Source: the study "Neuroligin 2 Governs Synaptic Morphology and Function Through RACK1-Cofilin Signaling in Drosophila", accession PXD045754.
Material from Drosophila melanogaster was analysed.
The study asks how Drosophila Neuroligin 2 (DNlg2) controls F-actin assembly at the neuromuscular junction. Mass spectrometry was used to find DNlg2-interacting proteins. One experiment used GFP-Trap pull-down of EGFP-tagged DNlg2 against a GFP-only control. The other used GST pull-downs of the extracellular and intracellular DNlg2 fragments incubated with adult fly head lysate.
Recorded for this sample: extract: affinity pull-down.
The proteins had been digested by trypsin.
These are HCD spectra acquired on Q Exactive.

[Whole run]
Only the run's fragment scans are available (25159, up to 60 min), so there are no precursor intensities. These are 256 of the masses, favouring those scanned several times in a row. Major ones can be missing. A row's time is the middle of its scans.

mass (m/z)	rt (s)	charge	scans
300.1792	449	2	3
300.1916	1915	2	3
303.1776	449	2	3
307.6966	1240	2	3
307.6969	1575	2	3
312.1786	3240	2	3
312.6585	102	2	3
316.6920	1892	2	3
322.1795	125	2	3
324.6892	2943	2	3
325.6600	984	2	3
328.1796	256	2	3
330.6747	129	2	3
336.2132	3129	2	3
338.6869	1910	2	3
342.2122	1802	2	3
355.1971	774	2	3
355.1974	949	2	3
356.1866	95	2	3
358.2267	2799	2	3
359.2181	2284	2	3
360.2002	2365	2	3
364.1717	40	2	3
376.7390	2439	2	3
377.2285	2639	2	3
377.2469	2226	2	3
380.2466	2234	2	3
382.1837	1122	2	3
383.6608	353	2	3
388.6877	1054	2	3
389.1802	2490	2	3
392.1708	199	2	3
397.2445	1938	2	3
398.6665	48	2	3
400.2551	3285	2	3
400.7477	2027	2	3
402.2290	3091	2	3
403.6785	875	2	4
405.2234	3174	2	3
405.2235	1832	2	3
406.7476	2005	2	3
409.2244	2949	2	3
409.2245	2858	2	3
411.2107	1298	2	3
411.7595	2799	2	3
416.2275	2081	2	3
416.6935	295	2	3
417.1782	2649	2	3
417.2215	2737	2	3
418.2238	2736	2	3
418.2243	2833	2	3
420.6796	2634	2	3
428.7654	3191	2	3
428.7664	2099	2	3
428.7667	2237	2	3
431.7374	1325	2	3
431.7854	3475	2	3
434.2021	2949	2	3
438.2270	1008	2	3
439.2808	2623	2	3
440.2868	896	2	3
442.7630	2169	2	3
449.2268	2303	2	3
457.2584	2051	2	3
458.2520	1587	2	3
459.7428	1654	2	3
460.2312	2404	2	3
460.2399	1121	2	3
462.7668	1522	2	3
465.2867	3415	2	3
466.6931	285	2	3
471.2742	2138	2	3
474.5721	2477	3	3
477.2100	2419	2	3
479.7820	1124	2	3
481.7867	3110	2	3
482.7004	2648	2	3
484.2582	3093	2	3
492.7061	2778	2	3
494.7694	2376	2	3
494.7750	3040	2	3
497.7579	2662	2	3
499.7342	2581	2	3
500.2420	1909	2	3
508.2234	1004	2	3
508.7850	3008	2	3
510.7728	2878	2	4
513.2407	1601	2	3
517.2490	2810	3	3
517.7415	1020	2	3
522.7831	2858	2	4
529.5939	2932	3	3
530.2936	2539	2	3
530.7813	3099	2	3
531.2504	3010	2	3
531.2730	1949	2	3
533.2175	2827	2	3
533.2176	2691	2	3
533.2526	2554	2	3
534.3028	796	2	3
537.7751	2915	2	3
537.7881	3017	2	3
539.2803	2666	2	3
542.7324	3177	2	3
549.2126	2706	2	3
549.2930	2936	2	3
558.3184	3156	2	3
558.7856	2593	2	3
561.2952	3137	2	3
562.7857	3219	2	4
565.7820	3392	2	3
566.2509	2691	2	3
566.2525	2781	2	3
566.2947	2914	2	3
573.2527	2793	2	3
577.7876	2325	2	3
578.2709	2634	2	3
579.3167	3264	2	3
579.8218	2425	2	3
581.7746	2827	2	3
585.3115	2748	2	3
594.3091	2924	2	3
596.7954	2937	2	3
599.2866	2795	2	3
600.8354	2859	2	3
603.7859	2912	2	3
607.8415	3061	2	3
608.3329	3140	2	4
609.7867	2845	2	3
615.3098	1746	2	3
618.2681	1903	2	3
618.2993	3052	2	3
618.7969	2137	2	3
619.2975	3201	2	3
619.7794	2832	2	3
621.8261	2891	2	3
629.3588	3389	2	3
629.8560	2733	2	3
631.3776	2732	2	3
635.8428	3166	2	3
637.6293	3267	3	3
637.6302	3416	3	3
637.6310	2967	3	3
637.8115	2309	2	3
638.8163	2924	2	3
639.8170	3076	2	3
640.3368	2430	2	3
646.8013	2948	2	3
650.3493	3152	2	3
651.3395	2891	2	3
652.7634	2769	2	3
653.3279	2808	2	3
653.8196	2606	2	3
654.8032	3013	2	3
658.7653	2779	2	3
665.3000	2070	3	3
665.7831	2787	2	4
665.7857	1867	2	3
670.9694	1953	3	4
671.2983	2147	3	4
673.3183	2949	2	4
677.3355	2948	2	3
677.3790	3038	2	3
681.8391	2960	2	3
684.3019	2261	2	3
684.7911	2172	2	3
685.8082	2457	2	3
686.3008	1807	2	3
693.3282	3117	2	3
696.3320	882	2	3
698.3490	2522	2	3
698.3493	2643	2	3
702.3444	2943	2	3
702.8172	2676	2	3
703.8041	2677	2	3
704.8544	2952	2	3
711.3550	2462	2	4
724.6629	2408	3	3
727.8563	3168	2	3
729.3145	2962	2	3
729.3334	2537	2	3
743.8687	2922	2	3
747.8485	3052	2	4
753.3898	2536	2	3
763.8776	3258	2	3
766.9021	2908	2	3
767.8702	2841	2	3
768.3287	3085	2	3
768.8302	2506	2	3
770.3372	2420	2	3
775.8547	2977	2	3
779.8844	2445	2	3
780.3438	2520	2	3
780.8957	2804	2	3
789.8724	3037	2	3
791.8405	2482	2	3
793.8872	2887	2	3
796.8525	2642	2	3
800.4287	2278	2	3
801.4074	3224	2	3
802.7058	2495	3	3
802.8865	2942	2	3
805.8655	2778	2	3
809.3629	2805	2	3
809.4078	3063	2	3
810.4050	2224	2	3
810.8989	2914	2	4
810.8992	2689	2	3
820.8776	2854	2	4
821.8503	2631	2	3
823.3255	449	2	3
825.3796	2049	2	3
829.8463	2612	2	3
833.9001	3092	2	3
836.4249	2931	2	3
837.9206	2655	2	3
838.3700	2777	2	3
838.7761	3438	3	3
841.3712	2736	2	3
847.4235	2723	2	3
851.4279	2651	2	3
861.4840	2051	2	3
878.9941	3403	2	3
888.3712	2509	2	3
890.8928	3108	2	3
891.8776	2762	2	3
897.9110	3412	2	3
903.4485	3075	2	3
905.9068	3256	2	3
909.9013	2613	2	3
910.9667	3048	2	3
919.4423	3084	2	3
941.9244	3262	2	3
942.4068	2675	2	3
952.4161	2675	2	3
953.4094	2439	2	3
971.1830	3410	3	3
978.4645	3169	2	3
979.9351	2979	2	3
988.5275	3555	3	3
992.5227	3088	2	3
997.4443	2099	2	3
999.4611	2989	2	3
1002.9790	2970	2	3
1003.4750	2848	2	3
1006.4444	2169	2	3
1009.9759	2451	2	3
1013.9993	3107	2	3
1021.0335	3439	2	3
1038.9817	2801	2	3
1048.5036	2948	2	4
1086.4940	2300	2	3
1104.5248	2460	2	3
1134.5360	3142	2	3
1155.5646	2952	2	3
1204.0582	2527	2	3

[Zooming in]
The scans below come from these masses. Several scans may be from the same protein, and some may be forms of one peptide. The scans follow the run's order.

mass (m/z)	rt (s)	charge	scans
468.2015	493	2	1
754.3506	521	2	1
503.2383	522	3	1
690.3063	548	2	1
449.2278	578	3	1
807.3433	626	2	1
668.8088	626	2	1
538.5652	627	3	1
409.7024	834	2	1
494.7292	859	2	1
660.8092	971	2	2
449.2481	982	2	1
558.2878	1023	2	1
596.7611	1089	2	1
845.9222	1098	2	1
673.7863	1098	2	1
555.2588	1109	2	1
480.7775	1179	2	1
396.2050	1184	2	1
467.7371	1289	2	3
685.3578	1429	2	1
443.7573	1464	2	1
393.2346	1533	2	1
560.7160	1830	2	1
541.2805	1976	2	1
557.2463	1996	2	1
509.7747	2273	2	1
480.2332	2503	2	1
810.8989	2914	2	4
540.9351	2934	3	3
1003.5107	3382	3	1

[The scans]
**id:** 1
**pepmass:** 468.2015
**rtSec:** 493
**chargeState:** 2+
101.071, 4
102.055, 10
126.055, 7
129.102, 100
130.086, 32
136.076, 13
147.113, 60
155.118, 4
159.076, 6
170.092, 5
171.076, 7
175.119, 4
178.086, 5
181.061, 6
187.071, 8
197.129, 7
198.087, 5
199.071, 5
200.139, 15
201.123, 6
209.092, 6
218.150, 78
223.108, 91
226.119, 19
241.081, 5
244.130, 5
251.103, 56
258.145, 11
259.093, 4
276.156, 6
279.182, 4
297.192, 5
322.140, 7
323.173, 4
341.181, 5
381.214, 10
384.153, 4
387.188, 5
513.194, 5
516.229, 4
Peptide matches:
1) QSGEEEEK: 90%
Fragment assignments:
ion	m/z
a1	101.071
imm E	102.055
y1-H2O	129.102
y1-NH3	130.086
y1	147.113
b2-H2O	198.087
b2-NH3	199.071
y2-H2O	258.145
y2	276.156
b4-H2O	384.153
y3-H2O	387.188
b5-H2O	513.194
y4-H2O	516.229

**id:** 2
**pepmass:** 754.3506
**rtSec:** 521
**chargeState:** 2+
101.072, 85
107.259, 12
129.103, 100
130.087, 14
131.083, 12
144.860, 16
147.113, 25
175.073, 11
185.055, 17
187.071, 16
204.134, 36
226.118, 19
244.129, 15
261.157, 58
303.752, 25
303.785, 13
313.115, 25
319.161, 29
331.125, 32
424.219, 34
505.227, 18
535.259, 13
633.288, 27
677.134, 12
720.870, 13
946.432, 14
Peptide matches:
1) KSASSTGANAGAGEDGK: 90%
Fragment assignments:
ion	m/z
y1-H2O	129.103
y1-NH3	130.087
y1	147.113
y2	204.134
y3	319.161
y5	505.227
y7	633.288
y11	946.432

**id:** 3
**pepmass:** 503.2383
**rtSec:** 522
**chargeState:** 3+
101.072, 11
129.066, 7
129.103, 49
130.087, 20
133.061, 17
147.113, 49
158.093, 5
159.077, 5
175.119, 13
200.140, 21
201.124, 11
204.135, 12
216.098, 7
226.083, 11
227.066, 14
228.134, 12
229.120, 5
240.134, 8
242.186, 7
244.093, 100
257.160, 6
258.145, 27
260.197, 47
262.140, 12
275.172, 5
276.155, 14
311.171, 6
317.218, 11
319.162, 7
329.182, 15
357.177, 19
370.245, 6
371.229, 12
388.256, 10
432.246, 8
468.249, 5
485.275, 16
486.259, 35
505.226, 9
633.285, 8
Same neutral mass as scan 2, at another charge and at about the same time. Shared peaks include that scan's y1, y2, y3, y5 and y7.
Peptide matches:
1) KSASSTGANAGAGEDGK: 90%
Fragment assignments:
ion	m/z
y1-H2O	129.103
y1-NH3	130.087
y1	147.113
y2	204.135
y3	319.162
b4-NH3	357.177
y5	505.226
y7	633.285

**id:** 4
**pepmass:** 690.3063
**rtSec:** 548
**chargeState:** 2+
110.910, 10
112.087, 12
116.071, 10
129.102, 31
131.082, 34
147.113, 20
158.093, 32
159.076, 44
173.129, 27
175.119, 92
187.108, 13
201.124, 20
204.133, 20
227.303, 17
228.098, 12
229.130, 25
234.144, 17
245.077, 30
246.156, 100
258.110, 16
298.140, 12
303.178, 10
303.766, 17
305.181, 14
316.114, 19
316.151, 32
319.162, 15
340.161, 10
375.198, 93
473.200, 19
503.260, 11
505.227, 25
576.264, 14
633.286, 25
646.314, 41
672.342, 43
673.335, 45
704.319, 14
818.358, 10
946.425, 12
Compared with scan 2, the neutral mass is about 128.09 Da lighter. Recurring here: that scan's y1, y2, y3, y5, y7 and y11.
Peptide matches:
1) SASSTGANAGAGEDGK: 99%
Fragment assignments:
ion	m/z
y1-H2O	129.102
a2	131.082
y1	147.113
b2	159.076
y2-NH3	187.108
y2	204.133
b3-H2O	228.098
int AGE	258.110
y3	319.162
b6-H2O	473.200
y5	505.227
y6	576.264
y7	633.286
y8	704.319
y9	818.358
y11	946.425

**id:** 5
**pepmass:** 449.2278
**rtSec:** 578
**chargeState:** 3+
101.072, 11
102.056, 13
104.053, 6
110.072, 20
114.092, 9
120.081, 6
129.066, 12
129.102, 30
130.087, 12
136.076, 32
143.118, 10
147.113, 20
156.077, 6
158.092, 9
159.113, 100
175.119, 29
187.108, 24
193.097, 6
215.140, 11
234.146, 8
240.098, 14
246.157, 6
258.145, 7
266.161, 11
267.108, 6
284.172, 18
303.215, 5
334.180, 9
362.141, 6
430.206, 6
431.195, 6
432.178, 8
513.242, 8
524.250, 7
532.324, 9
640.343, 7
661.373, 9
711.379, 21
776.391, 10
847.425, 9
Peptide matches:
1) LEQQADETQKR: 99%
Fragment assignments:
ion	m/z
imm Q	101.072
imm E	102.056
y1-NH3	158.092
y1	175.119
a2	215.140
y2	303.215
y4	532.324
y5	661.373
y6	776.391
y7	847.425

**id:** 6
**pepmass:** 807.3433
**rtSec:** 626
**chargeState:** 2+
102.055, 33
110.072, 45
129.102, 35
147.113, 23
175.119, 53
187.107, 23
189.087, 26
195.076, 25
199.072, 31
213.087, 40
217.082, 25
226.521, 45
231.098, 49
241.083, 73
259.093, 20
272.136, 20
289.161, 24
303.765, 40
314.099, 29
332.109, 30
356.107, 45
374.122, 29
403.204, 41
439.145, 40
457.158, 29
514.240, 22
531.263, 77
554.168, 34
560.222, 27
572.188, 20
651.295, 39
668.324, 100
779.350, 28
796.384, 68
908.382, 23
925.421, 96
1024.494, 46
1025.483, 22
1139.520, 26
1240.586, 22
Peptide matches:
1) EEDTDVEQHQNNR: 99%
Fragment assignments:
ion	m/z
a1	102.055
imm H	110.072
y1	175.119
int DT-CO	189.087
int DT-H2O	199.072
int DT	217.082
a2	231.098
b2-H2O	241.083
b2	259.093
y2-NH3	272.136
y2	289.161
int DTD-H2O	314.099
int DTD	332.109
b3-H2O	356.107
b3	374.122
y3	403.204
b4-H2O	457.158
y4-NH3	514.240
y4	531.263
b5-H2O	572.188
y5-NH3	651.295
y5	668.324
y6-NH3	779.350
y6	796.384
y7	925.421
y8	1024.494
y9	1139.520
y10	1240.586

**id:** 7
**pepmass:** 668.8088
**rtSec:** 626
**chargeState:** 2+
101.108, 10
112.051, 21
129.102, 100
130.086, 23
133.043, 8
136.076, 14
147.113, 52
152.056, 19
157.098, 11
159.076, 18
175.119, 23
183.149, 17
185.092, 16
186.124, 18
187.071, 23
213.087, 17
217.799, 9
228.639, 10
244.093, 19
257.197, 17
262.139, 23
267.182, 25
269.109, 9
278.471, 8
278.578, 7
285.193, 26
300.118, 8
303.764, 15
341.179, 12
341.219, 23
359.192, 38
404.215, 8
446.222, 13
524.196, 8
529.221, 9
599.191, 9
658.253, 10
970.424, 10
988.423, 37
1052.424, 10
Peptide matches:
1) KGVPSTQDDM(ox)DK: 90%
Fragment assignments:
ion	m/z
a1	101.108
y1-H2O	129.102
y1-NH3	130.086
y1	147.113
b2	186.124
a3	257.197
y2	262.139
b3-H2O	267.182
b3	285.193
b7-NH3++	341.179
y4	524.196
y9-CH4SO	988.423
y9	1052.424

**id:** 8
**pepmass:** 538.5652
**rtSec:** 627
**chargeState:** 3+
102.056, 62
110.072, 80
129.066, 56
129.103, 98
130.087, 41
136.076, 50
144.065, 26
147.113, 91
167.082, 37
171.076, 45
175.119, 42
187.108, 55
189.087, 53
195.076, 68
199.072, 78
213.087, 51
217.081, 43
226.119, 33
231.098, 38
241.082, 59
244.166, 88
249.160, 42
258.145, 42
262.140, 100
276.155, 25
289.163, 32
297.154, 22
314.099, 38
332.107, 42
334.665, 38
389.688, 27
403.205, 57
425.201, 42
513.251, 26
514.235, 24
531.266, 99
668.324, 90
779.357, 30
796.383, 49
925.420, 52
Same neutral mass as scan 6, at another charge and at about the same time. Shared peaks include scan 6's y1, y2, y3, y4, y5, y6 and y7.
Peptide matches:
1) EEDTDVEQHQNNR: 99%
Fragment assignments:
ion	m/z
a1	102.056
imm H	110.072
y1	175.119
a2	231.098
b2-H2O	241.082
y2	289.163
int DTD-H2O	314.099
int DTD	332.107
y5++	334.665
y3	403.205
y4-H2O	513.251
y4-NH3	514.235
y4	531.266
y5	668.324
y6-NH3	779.357
y6	796.383
y7	925.420

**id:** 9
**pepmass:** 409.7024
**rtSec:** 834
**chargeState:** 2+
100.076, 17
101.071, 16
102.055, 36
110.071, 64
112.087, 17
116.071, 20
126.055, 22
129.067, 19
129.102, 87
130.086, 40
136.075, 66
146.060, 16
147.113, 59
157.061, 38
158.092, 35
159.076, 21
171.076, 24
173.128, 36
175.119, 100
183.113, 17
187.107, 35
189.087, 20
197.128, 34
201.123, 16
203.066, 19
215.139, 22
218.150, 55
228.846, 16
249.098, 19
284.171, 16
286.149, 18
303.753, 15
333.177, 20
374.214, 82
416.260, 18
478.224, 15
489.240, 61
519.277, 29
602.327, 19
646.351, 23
Peptide matches:
1) ESLDAQR: 98%
Fragment assignments:
ion	m/z
imm Q	101.071
a1	102.055
imm R-NH3	112.087
y1-NH3	158.092
y1	175.119
a2	189.087
y2-NH3	286.149
y3	374.214
y4	489.240
y5	602.327

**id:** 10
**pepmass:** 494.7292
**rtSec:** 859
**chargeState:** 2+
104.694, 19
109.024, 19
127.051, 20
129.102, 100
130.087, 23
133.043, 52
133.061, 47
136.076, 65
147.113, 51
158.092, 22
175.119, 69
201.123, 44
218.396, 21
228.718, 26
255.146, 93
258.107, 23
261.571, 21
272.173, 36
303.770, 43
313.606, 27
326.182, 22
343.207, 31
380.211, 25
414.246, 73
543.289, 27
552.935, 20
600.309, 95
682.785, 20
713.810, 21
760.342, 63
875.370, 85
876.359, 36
Peptide matches:
1) IDC(cam)GEAAPR: 99%
Fragment assignments:
ion	m/z
imm C(cam)	133.043
y1-NH3	158.092
y1	175.119
a2	201.123
y2-NH3	255.146
int GEA	258.107
y2	272.173
y3-NH3	326.182
y3	343.207
y4	414.246
y5	543.289
y6	600.309
y7	760.342
y8	875.370

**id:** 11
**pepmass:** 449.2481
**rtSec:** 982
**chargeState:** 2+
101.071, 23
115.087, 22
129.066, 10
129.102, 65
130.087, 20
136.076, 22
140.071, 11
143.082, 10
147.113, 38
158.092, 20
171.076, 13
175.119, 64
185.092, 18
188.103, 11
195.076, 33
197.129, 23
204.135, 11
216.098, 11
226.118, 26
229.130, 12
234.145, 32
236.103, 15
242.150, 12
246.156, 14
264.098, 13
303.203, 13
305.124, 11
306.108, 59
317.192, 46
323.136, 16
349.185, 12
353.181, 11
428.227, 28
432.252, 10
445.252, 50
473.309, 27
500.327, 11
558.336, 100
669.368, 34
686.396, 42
Peptide matches:
1) NPQLQAAR: 99%
Fragment assignments:
ion	m/z
imm Q	101.071
int AA-CO	115.087
int AA	143.082
y1-NH3	158.092
y1	175.119
b2-NH3	195.076
int PQ	226.118
y2-NH3	229.130
int QL	242.150
y2	246.156
y3	317.192
b3-NH3	323.136
y4-NH3	428.227
y4	445.252
y5	558.336
y6-NH3	669.368
y6	686.396

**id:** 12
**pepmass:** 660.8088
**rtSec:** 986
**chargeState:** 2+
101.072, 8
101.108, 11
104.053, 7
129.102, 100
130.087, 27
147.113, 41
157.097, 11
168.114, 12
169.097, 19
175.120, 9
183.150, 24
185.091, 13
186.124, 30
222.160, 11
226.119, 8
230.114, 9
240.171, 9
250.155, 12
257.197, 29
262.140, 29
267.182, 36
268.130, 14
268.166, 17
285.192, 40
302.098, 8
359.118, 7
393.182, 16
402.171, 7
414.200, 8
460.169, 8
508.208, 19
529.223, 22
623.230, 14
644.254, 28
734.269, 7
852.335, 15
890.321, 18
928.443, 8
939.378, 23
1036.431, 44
Against scan 7, this peptide measures about 16.00 Da lighter. The peaks in common include that scan's b2, b3, y1 and y2. Shifted by that mass: scan 7's y4 to 508.208, y9 to 1036.431.
Peptide matches:
1) KGVPSTQDDMDK: 99%
Fragment assignments:
ion	m/z
imm Q	101.072
a1	101.108
imm M	104.053
y1-H2O	129.102
y1-NH3	130.087
y1	147.113
int GV	157.097
b2-H2O	168.114
b2-NH3	169.097
int PS	185.091
b2	186.124
int TQ	230.114
a3	257.197
y2	262.140
b3-H2O	267.182
b3-NH3	268.166
b3	285.192
int QDD	359.118
y3	393.182
int PSTQ	414.200
int TQDD	460.169
y4	508.208
int PSTQD	529.223
y5	623.230
int PSTQDD	644.254
y6-NH3	734.269
y7	852.335
b9	928.443
y8	939.378
y9	1036.431

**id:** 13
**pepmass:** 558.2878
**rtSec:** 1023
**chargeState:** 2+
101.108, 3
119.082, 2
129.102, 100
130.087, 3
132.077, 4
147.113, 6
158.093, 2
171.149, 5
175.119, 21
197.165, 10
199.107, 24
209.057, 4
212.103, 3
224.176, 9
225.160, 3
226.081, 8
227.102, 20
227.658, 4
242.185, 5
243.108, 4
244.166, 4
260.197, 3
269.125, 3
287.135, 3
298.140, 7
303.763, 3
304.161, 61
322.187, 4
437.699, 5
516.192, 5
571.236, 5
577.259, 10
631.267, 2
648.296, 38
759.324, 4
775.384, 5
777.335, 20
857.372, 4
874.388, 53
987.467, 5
Peptide matches:
1) KLPEAGTDER: 99%
Fragment assignments:
ion	m/z
a1	101.108
y1-NH3	158.093
y1	175.119
int PE-CO	199.107
b2-H2O	224.176
b2-NH3	225.160
int PE	227.102
b2	242.185
y2-NH3	287.135
int PEA	298.140
y2	304.161
y8++	437.699
int PEAGTD	571.236
y5	577.259
y6-NH3	631.267
y6	648.296
y7-H2O	759.324
y7	777.335
y8-NH3	857.372
y8	874.388
y9	987.467

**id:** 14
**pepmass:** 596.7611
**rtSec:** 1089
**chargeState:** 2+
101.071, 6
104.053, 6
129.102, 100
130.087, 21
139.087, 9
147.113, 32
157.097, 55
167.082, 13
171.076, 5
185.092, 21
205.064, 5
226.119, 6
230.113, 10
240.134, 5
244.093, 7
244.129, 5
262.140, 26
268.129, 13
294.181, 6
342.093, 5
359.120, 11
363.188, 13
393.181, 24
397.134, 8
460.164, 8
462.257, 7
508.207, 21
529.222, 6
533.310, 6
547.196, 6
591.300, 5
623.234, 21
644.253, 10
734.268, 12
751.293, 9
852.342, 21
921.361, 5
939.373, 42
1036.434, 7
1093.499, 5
Against scan 12, the neutral mass is about 128.10 Da lighter. Recurring here: scan 12's y1, y2, y3, y4, y5, y7, y8 and y9. Shifted by that mass: scan 12's b3 to 157.097 (b2 here).
Peptide matches:
1) GVPSTQDDMDK: 99%
Fragment assignments:
ion	m/z
imm Q	101.071
imm M	104.053
a2	129.102
y1-NH3	130.087
b2-H2O	139.087
y1	147.113
b2	157.097
int PS-H2O	167.082
int PS	185.092
int TQ	230.113
int QD	244.093
y2-H2O	244.129
y2	262.140
int QDD	359.120
y3	393.181
int TQDD	460.164
y4	508.207
int PSTQD	529.222
y5	623.234
int PSTQDD	644.253
y6-NH3	734.268
y6	751.293
y7	852.342
y8-H2O	921.361
y8	939.373
y9	1036.434
Looks chimeric with: VGGSSDVEVSEK/2 at m/z 596.79, with y3 363.188, y4 462.257, y5 591.300, y11 1093.499

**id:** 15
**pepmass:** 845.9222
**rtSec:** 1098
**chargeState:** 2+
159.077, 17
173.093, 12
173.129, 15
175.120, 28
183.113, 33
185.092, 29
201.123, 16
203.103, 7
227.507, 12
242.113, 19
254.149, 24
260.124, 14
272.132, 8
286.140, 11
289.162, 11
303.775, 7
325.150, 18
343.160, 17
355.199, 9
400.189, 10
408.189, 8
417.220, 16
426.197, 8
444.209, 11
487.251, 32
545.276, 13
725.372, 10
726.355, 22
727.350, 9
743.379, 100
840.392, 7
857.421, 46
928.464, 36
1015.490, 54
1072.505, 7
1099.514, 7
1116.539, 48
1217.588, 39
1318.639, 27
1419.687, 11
Peptide matches:
1) ISATTTTSANPTQQNR: 99%
Fragment assignments:
ion	m/z
int SA	159.077
int AT	173.093
a2	173.129
y1	175.120
b2-H2O	183.113
int TT-H2O	185.092
b2	201.123
int TT	203.103
int SAT-H2O	242.113
b3-H2O	254.149
int SAT	260.124
y2	289.162
b4-H2O	355.199
y3	417.220
y4	545.276
y6-H2O	725.372
y6-NH3	726.355
y6	743.379
y7-NH3	840.392
y7	857.421
y8	928.464
y9	1015.490
y10-NH3	1099.514
y10	1116.539
y11	1217.588
y12	1318.639
y13	1419.687

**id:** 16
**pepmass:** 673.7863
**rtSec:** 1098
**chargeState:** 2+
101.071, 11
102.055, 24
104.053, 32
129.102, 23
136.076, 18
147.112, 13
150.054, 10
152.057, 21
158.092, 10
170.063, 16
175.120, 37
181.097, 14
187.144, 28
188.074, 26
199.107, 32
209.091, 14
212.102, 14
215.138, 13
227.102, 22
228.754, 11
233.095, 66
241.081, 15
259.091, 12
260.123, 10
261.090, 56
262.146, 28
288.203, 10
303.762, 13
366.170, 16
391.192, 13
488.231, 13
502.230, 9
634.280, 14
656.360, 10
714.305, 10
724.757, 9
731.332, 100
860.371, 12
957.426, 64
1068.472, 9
Peptide matches:
1) MEEPEPNEESR: 90%
Fragment assignments:
ion	m/z
imm E	102.055
imm M	104.053
y1-NH3	158.092
y1	175.120
int EP-CO	199.107
int EP-H2O	209.091
int PN	212.102
int EP	227.102
a2	233.095
int EE-H2O	241.081
int EE	259.091
b2	261.090
y2	262.146
y6++	366.170
y3	391.192
y4-H2O	502.230
y5	634.280
y6-NH3	714.305
y6	731.332
y7	860.371
y8	957.426
y9-H2O	1068.472

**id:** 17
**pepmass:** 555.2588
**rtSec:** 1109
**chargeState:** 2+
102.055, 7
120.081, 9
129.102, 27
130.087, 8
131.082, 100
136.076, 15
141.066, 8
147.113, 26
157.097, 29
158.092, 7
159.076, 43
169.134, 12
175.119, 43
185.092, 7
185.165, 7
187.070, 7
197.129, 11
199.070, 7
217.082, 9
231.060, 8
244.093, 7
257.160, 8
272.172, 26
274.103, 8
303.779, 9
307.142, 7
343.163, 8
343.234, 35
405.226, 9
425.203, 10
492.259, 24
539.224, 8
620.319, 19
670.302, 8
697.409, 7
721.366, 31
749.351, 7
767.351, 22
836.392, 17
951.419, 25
Peptide matches:
1) VGADPSSAYDK: 99%
Fragment assignments:
ion	m/z
a2	129.102
y1-NH3	130.087
imm Y	136.076
y1	147.113
b2	157.097
int GAD	244.093
b4	343.163
y3	425.203
y6	670.302
y7-H2O	749.351
y7	767.351
Looks chimeric with: SADDTQSMVR/2 at m/z 555.25, with b2 159.076, y1 175.119, b3 274.103, y3 405.226, y4 492.259, y5 620.319, y6 721.366, y7 836.392, y8 951.419

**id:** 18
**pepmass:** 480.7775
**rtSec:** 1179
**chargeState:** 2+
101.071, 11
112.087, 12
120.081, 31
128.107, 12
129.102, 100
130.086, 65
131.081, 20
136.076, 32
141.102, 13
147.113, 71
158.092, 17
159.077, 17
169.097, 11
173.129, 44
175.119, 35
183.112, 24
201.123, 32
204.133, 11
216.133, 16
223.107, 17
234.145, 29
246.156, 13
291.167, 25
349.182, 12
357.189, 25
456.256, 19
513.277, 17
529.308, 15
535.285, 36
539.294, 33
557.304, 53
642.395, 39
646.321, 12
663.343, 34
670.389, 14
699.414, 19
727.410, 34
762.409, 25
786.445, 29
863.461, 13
Peptide matches:
1) RAEVTLGSK: 99%
Fragment assignments:
ion	m/z
imm R-NH3	112.087
y1-H2O	129.102
y1-NH3	130.086
y1	147.113
y2-H2O	216.133
y2	234.145
y3	291.167
b3	357.189
b4	456.256
a5	529.308
b5-H2O	539.294
b5	557.304
a6	642.395
b6	670.389
a7	699.414
b7	727.410

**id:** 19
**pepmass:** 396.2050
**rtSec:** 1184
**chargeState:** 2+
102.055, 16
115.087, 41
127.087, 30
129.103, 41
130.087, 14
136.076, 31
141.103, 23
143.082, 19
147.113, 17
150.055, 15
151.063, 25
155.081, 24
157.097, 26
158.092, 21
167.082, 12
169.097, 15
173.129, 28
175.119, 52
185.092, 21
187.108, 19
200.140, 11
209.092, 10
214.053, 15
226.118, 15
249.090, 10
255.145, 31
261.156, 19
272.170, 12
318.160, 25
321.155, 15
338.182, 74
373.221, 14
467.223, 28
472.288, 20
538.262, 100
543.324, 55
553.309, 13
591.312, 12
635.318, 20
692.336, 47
Peptide matches:
1) VGPAEYR: 95%
Fragment assignments:
ion	m/z
imm E	102.055
int GP-CO	127.087
a2	129.103
imm Y	136.076
int PA-CO	141.103
int GP	155.081
b2	157.097
y1-NH3	158.092
int PA	169.097
y1	175.119
int GPA	226.118
y5++	318.160
y2-NH3	321.155
y2	338.182
y3	467.223
y4	538.262
y5	635.318
y6	692.336

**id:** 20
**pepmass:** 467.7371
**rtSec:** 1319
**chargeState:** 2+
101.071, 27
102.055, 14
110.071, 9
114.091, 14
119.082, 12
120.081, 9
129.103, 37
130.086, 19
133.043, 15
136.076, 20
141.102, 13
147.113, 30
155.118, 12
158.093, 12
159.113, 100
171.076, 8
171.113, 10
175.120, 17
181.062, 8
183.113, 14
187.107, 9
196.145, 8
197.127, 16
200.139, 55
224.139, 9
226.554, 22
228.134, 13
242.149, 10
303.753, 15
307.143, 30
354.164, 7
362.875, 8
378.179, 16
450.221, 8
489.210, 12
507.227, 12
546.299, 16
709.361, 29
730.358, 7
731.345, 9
Peptide matches:
1) SVQLEAC(cam)K: 99%
Fragment assignments:
ion	m/z
imm Q	101.071
imm E	102.055
y1-H2O	129.103
y1-NH3	130.086
imm C(cam)	133.043
y1	147.113
a2	159.113
b2	187.107
y2	307.143
y3	378.179
y4-H2O	489.210
y4	507.227
y6-H2O	730.358
y6-NH3	731.345

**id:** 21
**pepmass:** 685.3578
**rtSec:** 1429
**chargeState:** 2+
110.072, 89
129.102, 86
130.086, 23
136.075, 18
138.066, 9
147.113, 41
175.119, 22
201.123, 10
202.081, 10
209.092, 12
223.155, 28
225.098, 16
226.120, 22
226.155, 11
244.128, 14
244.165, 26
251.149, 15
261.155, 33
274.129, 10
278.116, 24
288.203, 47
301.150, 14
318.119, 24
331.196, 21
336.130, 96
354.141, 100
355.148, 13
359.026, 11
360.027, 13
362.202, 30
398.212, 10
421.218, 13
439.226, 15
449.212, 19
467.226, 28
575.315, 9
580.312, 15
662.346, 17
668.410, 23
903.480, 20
Peptide matches:
1) ESHILQSNVTNK: 99%
Fragment assignments:
ion	m/z
imm H	110.072
y1-H2O	129.102
y1-NH3	130.086
y1	147.113
int VT	201.123
int SN	202.081
int HI-CO	223.155
int SH	225.098
y2-NH3	244.128
int HI	251.149
y2	261.155
int SNV	301.150
b3-H2O	336.130
b3	354.141
y3	362.202
b4-H2O	449.212
b4	467.226
y5	575.315
b5	580.312
y6	662.346
y8	903.480

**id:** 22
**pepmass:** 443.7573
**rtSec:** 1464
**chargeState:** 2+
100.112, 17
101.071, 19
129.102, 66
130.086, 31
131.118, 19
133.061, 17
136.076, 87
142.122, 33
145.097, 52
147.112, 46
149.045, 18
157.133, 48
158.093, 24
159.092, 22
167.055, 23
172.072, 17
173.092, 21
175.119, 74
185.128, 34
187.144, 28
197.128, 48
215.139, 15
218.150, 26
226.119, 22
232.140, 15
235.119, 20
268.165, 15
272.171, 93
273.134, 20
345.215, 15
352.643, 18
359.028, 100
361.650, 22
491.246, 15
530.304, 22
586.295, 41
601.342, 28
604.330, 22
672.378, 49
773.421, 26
Peptide matches:
1) ITAAGINAR: 95%
Fragment assignments:
ion	m/z
y1-NH3	158.093
y1	175.119
a2	187.144
b2-H2O	197.128
b2	215.139
b3-H2O	268.165
y5	530.304
y6	601.342
y7	672.378
y8	773.421

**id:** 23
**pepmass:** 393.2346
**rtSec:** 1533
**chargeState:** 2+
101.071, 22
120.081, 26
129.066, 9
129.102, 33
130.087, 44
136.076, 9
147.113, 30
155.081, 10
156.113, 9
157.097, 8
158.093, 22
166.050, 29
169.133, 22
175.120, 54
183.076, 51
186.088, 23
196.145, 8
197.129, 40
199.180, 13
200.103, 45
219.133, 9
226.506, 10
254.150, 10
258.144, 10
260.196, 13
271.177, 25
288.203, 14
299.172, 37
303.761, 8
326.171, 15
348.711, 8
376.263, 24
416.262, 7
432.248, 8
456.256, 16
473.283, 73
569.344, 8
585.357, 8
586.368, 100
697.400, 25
Peptide matches:
1) AQLGQIR: 90%
Fragment assignments:
ion	m/z
imm Q	101.071
y1-NH3	158.093
y1	175.120
b2-NH3	183.076
int GQ	186.088
b2	200.103
y2-NH3	271.177
y2	288.203
int QLG	299.172
y3	416.262
y4-NH3	456.256
y4	473.283
y5-NH3	569.344
y5	586.368
y6-NH3	697.400

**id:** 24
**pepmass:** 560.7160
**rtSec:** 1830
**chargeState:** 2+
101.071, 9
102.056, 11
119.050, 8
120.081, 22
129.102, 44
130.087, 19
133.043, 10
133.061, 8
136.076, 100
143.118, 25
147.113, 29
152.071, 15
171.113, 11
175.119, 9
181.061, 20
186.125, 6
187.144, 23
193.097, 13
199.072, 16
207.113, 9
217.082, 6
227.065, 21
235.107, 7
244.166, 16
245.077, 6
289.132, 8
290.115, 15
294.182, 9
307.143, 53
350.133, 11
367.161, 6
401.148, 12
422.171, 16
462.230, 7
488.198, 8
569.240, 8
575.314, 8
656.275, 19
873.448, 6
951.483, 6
Peptide matches:
1) EDGYSFDC(cam)K: 99%
Fragment assignments:
ion	m/z
a1	102.056
imm F	120.081
y1-H2O	129.102
y1-NH3	130.087
imm C(cam)	133.043
imm Y	136.076
y1	147.113
int SF-CO	207.113
a2	217.082
b2-H2O	227.065
int SF	235.107
b2	245.077
y2-H2O	289.132
y2-NH3	290.115
y2	307.143
int SFD	350.133
y3	422.171
y4	569.240
y5	656.275

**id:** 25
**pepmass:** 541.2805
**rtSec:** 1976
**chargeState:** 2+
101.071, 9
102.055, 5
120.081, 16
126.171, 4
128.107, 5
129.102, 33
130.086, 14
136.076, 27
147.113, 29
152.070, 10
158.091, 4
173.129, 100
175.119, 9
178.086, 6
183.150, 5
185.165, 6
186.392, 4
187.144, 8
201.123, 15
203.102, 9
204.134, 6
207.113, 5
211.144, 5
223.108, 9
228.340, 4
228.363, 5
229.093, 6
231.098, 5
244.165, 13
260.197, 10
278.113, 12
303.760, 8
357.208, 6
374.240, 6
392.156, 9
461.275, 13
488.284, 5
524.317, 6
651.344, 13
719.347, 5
Peptide matches:
1) SLTEYNNLK: 99%
Fragment assignments:
ion	m/z
imm E	102.055
y1-H2O	129.102
y1-NH3	130.086
imm Y	136.076
y1	147.113
a2	173.129
b2	201.123
int TE-CO	203.102
int NN	229.093
int TE	231.098
y2	260.197
int YN	278.113
y3-NH3	357.208
y3	374.240
int YNN	392.156
y4	488.284
y5	651.344

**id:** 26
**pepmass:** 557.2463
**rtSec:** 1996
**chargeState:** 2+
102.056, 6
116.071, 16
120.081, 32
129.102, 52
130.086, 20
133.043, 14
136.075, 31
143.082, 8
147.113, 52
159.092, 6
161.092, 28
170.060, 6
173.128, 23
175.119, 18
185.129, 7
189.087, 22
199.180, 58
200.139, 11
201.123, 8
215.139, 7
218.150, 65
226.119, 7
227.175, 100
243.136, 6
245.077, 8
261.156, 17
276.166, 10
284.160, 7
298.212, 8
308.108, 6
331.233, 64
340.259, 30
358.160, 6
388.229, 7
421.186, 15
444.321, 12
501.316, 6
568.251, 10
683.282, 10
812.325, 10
Peptide matches:
1) TSIEDFC(cam)NK: 99%
Fragment assignments:
ion	m/z
imm E	102.056
imm F	120.081
y1-H2O	129.102
y1-NH3	130.086
imm C(cam)	133.043
y1	147.113
a2	161.092
b2	189.087
y2	261.156
b3-H2O	284.160
int IED	358.160
y3	421.186
y4	568.251
y5	683.282
y6	812.325

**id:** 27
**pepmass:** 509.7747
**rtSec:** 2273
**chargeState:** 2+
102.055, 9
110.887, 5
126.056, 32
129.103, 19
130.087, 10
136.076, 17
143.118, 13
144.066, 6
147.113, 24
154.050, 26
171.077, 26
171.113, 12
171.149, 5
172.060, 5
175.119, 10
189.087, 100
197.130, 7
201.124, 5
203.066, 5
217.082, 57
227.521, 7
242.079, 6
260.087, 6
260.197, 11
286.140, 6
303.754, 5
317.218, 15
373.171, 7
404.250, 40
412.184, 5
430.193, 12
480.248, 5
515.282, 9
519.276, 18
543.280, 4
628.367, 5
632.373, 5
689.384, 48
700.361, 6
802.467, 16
Peptide matches:
1) SEIGLDSGLK: 99%
Fragment assignments:
ion	m/z
imm E	102.055
y1-H2O	129.103
y1-NH3	130.087
int IG-CO	143.118
y1	147.113
int IG	171.113
a2	189.087
int DS	203.066
b2	217.082
int DSG-H2O	242.079
int DSG	260.087
y2	260.197
int GLD	286.140
y3	317.218
int GLDS	373.171
y4	404.250
y5	519.276
y7	689.384
y8	802.467

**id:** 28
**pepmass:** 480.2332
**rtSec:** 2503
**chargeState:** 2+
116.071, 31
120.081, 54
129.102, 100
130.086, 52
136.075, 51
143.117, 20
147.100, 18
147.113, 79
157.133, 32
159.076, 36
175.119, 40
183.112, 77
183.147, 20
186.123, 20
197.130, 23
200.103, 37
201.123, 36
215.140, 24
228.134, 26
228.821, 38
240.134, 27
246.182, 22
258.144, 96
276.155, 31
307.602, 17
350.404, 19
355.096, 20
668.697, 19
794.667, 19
Peptide matches: not identified

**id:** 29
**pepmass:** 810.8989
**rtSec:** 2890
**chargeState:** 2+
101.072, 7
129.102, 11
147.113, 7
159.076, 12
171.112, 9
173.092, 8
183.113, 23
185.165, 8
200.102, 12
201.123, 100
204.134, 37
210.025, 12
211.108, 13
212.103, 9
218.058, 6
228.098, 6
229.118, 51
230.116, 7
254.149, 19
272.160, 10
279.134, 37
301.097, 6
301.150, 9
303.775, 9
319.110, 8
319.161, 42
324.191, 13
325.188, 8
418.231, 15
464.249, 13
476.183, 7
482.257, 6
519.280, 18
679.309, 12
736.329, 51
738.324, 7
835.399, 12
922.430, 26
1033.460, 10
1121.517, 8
Peptide matches:
1) EVLGTAQSVGC(cam)TVDGK: 99%
Fragment assignments:
ion	m/z
imm Q	101.072
y1-H2O	129.102
y1	147.113
int GT	159.076
int LG	171.112
int TA	173.092
int AQ	200.102
a2	201.123
y2	204.134
b2-H2O	211.108
int GC(cam)	218.058
b2	229.118
int LGT-H2O	254.149
int LGT	272.160
int GC(cam)T-H2O	301.097
y3-H2O	301.150
int GC(cam)T	319.110
y3	319.161
b3-H2O	324.191
y4	418.231
int C(cam)TVD	476.183
b5-H2O	482.257
y5	519.280
y6	679.309
y7	736.329
y8	835.399
y9	922.430
y10-NH3	1033.460
y11	1121.517

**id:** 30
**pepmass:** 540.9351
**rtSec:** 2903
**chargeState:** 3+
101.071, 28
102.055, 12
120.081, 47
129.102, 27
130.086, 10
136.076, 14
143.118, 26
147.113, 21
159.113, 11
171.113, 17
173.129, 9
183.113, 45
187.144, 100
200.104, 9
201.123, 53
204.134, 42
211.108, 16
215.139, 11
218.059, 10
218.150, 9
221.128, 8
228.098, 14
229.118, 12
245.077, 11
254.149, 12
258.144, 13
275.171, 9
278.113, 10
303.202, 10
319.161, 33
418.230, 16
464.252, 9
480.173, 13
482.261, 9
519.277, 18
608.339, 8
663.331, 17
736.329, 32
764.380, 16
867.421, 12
The same neutral mass as scan 29, at another charge and at about the same time. Shared peaks include that scan's b2, y1, y2, y3, y4, y5 and y7.
Peptide matches:
1) EVLGTAQSVGC(cam)TVDGK: 90%
Fragment assignments:
ion	m/z
imm Q	101.071
a1	102.055
y1-H2O	129.102
y1-NH3	130.086
y1	147.113
a2	201.123
y2	204.134
b2-H2O	211.108
b2	229.118
y3	319.161
y4	418.230
b5-H2O	482.261
y5	519.277
y7	736.329

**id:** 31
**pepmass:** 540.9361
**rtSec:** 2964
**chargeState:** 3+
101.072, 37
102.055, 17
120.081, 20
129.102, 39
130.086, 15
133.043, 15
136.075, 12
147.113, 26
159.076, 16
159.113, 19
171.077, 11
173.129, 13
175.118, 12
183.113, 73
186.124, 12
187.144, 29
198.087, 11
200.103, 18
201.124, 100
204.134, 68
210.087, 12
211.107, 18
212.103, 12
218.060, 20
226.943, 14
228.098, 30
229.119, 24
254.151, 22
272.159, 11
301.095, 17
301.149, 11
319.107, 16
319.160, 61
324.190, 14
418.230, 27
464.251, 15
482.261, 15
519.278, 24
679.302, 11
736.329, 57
The same precursor as scan 30. Shared peaks include that scan's b2, y1, y2, y3, y4, y5 and y7.
Peptide matches:
1) EVLGTAQSVGC(cam)TVDGK: 99%
Fragment assignments:
ion	m/z
imm Q	101.072
a1	102.055
y1-H2O	129.102
y1-NH3	130.086
imm C(cam)	133.043
y1	147.113
int GT	159.076
y2-H2O	186.124
int AQ	200.103
a2	201.124
y2	204.134
b2-H2O	211.107
int GC(cam)	218.060
b2	229.119
int LGT-H2O	254.151
int LGT	272.159
int GC(cam)T-H2O	301.095
y3-H2O	301.149
int GC(cam)T	319.107
y3	319.160
b3-H2O	324.190
y4	418.230
b5-H2O	482.261
y5	519.278
y6	679.302
y7	736.329

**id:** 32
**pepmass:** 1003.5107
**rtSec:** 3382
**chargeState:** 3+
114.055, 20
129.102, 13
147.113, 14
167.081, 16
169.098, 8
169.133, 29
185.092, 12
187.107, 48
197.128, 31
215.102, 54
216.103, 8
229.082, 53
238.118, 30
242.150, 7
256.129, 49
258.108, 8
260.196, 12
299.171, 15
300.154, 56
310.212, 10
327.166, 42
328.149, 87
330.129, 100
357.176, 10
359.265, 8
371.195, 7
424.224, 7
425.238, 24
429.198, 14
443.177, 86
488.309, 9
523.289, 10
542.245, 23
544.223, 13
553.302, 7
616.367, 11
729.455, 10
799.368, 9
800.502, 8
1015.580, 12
Peptide matches:
1) (ac)-ADVDVDVPSAAPVLDGAMDINTALQEVLK: 90%
Fragment assignments:
ion	m/z
b1	114.055
y1-H2O	129.102
y1	147.113
int PS-H2O	167.081
int AP	169.098
int VP-CO	169.133
int PS	185.092
int DV-CO	187.107
int VP	197.128
int DV	215.102
b2	229.082
int PSA-H2O	238.118
int LQ	242.150
int PSA	256.129
int QE	258.108
y2	260.196
a3	300.154
int PVL	310.212
int PSAA	327.166
b3	328.149
int DVD	330.129
int QEV	357.176
y3	359.265
int PVLD	425.238
int DVDV	429.198
b4	443.177
y4	488.309
int PSAAPV	523.289
b5	542.245
int PVLDGA	553.302
y5	616.367
y6	729.455
y9	1015.580

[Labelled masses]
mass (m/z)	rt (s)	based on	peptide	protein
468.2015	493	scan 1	QSGEEEEK	vnc
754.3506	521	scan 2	KSASSTGANAGAGEDGK	lost
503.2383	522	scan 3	KSASSTGANAGAGEDGK	lost
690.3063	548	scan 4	SASSTGANAGAGEDGK	lost
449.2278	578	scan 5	LEQQADETQKR	CG30291
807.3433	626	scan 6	EEDTDVEQHQNNR	lost
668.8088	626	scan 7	KGVPSTQDDM(ox)DK	lost
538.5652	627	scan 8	EEDTDVEQHQNNR	lost
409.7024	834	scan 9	ESLDAQR	CG15099
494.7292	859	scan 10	IDC(cam)GEAAPR	AIMP1
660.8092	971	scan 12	KGVPSTQDDMDK	lost
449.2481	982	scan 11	NPQLQAAR	CG15099
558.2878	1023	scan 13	KLPEAGTDER	lost
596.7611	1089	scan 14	GVPSTQDDMDK	lost
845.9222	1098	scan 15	ISATTTTSANPTQQNR	POLDIP2
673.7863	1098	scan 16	MEEPEPNEESR	vnc
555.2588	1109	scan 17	VGADPSSAYDK	MSBP
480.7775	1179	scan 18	RAEVTLGSK	Sord1
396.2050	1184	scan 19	VGPAEYR	AIMP2
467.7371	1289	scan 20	SVQLEAC(cam)K	CG15099
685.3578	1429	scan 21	ESHILQSNVTNK	MSBP
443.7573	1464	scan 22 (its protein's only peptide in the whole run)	ITAAGINAR	csw (rests on one peptide)
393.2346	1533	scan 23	AQLGQIR	AIMP2
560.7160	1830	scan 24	EDGYSFDC(cam)K	POLDIP2
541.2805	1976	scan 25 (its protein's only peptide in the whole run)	SLTEYNNLK	Polr2A (rests on one peptide)
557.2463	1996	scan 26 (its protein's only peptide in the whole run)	TSIEDFC(cam)NK	128up (rests on one peptide)
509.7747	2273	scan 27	SEIGLDSGLK	lost
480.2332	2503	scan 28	unknown	-
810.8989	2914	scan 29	EVLGTAQSVGC(cam)TVDGK	RpL12
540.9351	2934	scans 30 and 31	EVLGTAQSVGC(cam)TVDGK	RpL12
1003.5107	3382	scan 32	(ac)-ADVDVDVPSAAPVLDGAMDINTALQEVLK	RpS12

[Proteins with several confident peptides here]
- Scans 1 and 16: 2 peptides of N-terminal amino-acid N(alpha)-acetyltransferase NatA (vnc, Q9VT75). These scans cover residues 60-70 and 167-174 of its 196 residues.
- Scans 2, 3, 4, 6, 7, 8, 12, 13, 14 and 27: 7 peptides of LD30155p (lost, Q9VN21). These scans cover residues 148-157, 282-294, 364-373, 430-441 and 499-515 of its 545 residues.
- Scans 9, 11 and 20: 3 peptides of Protein DOP1 homolog (CG15099, A1ZBE8). These scans cover residues 1614-1620, 1923-1930 and 2446-2453 of its 2599 residues.
- Scans 15 and 24: 2 peptides of Polymerase (DNA-directed), delta interacting protein 2, isoform B (POLDIP2, Q8IPQ6). These scans cover residues 109-124 and 391-399 of its 431 residues.
- Scans 17 and 21: 2 peptides of LD12946p (MSBP, Q9VXM4). These scans cover residues 5-15 and 224-235 of its 248 residues.
- Scans 19 and 23: 2 peptides of Probable aminoacyl tRNA synthase complex-interacting multifunctional protein 2 (AIMP2, Q9VUR3). These scans cover residues 104-110 and 238-244 of its 334 residues.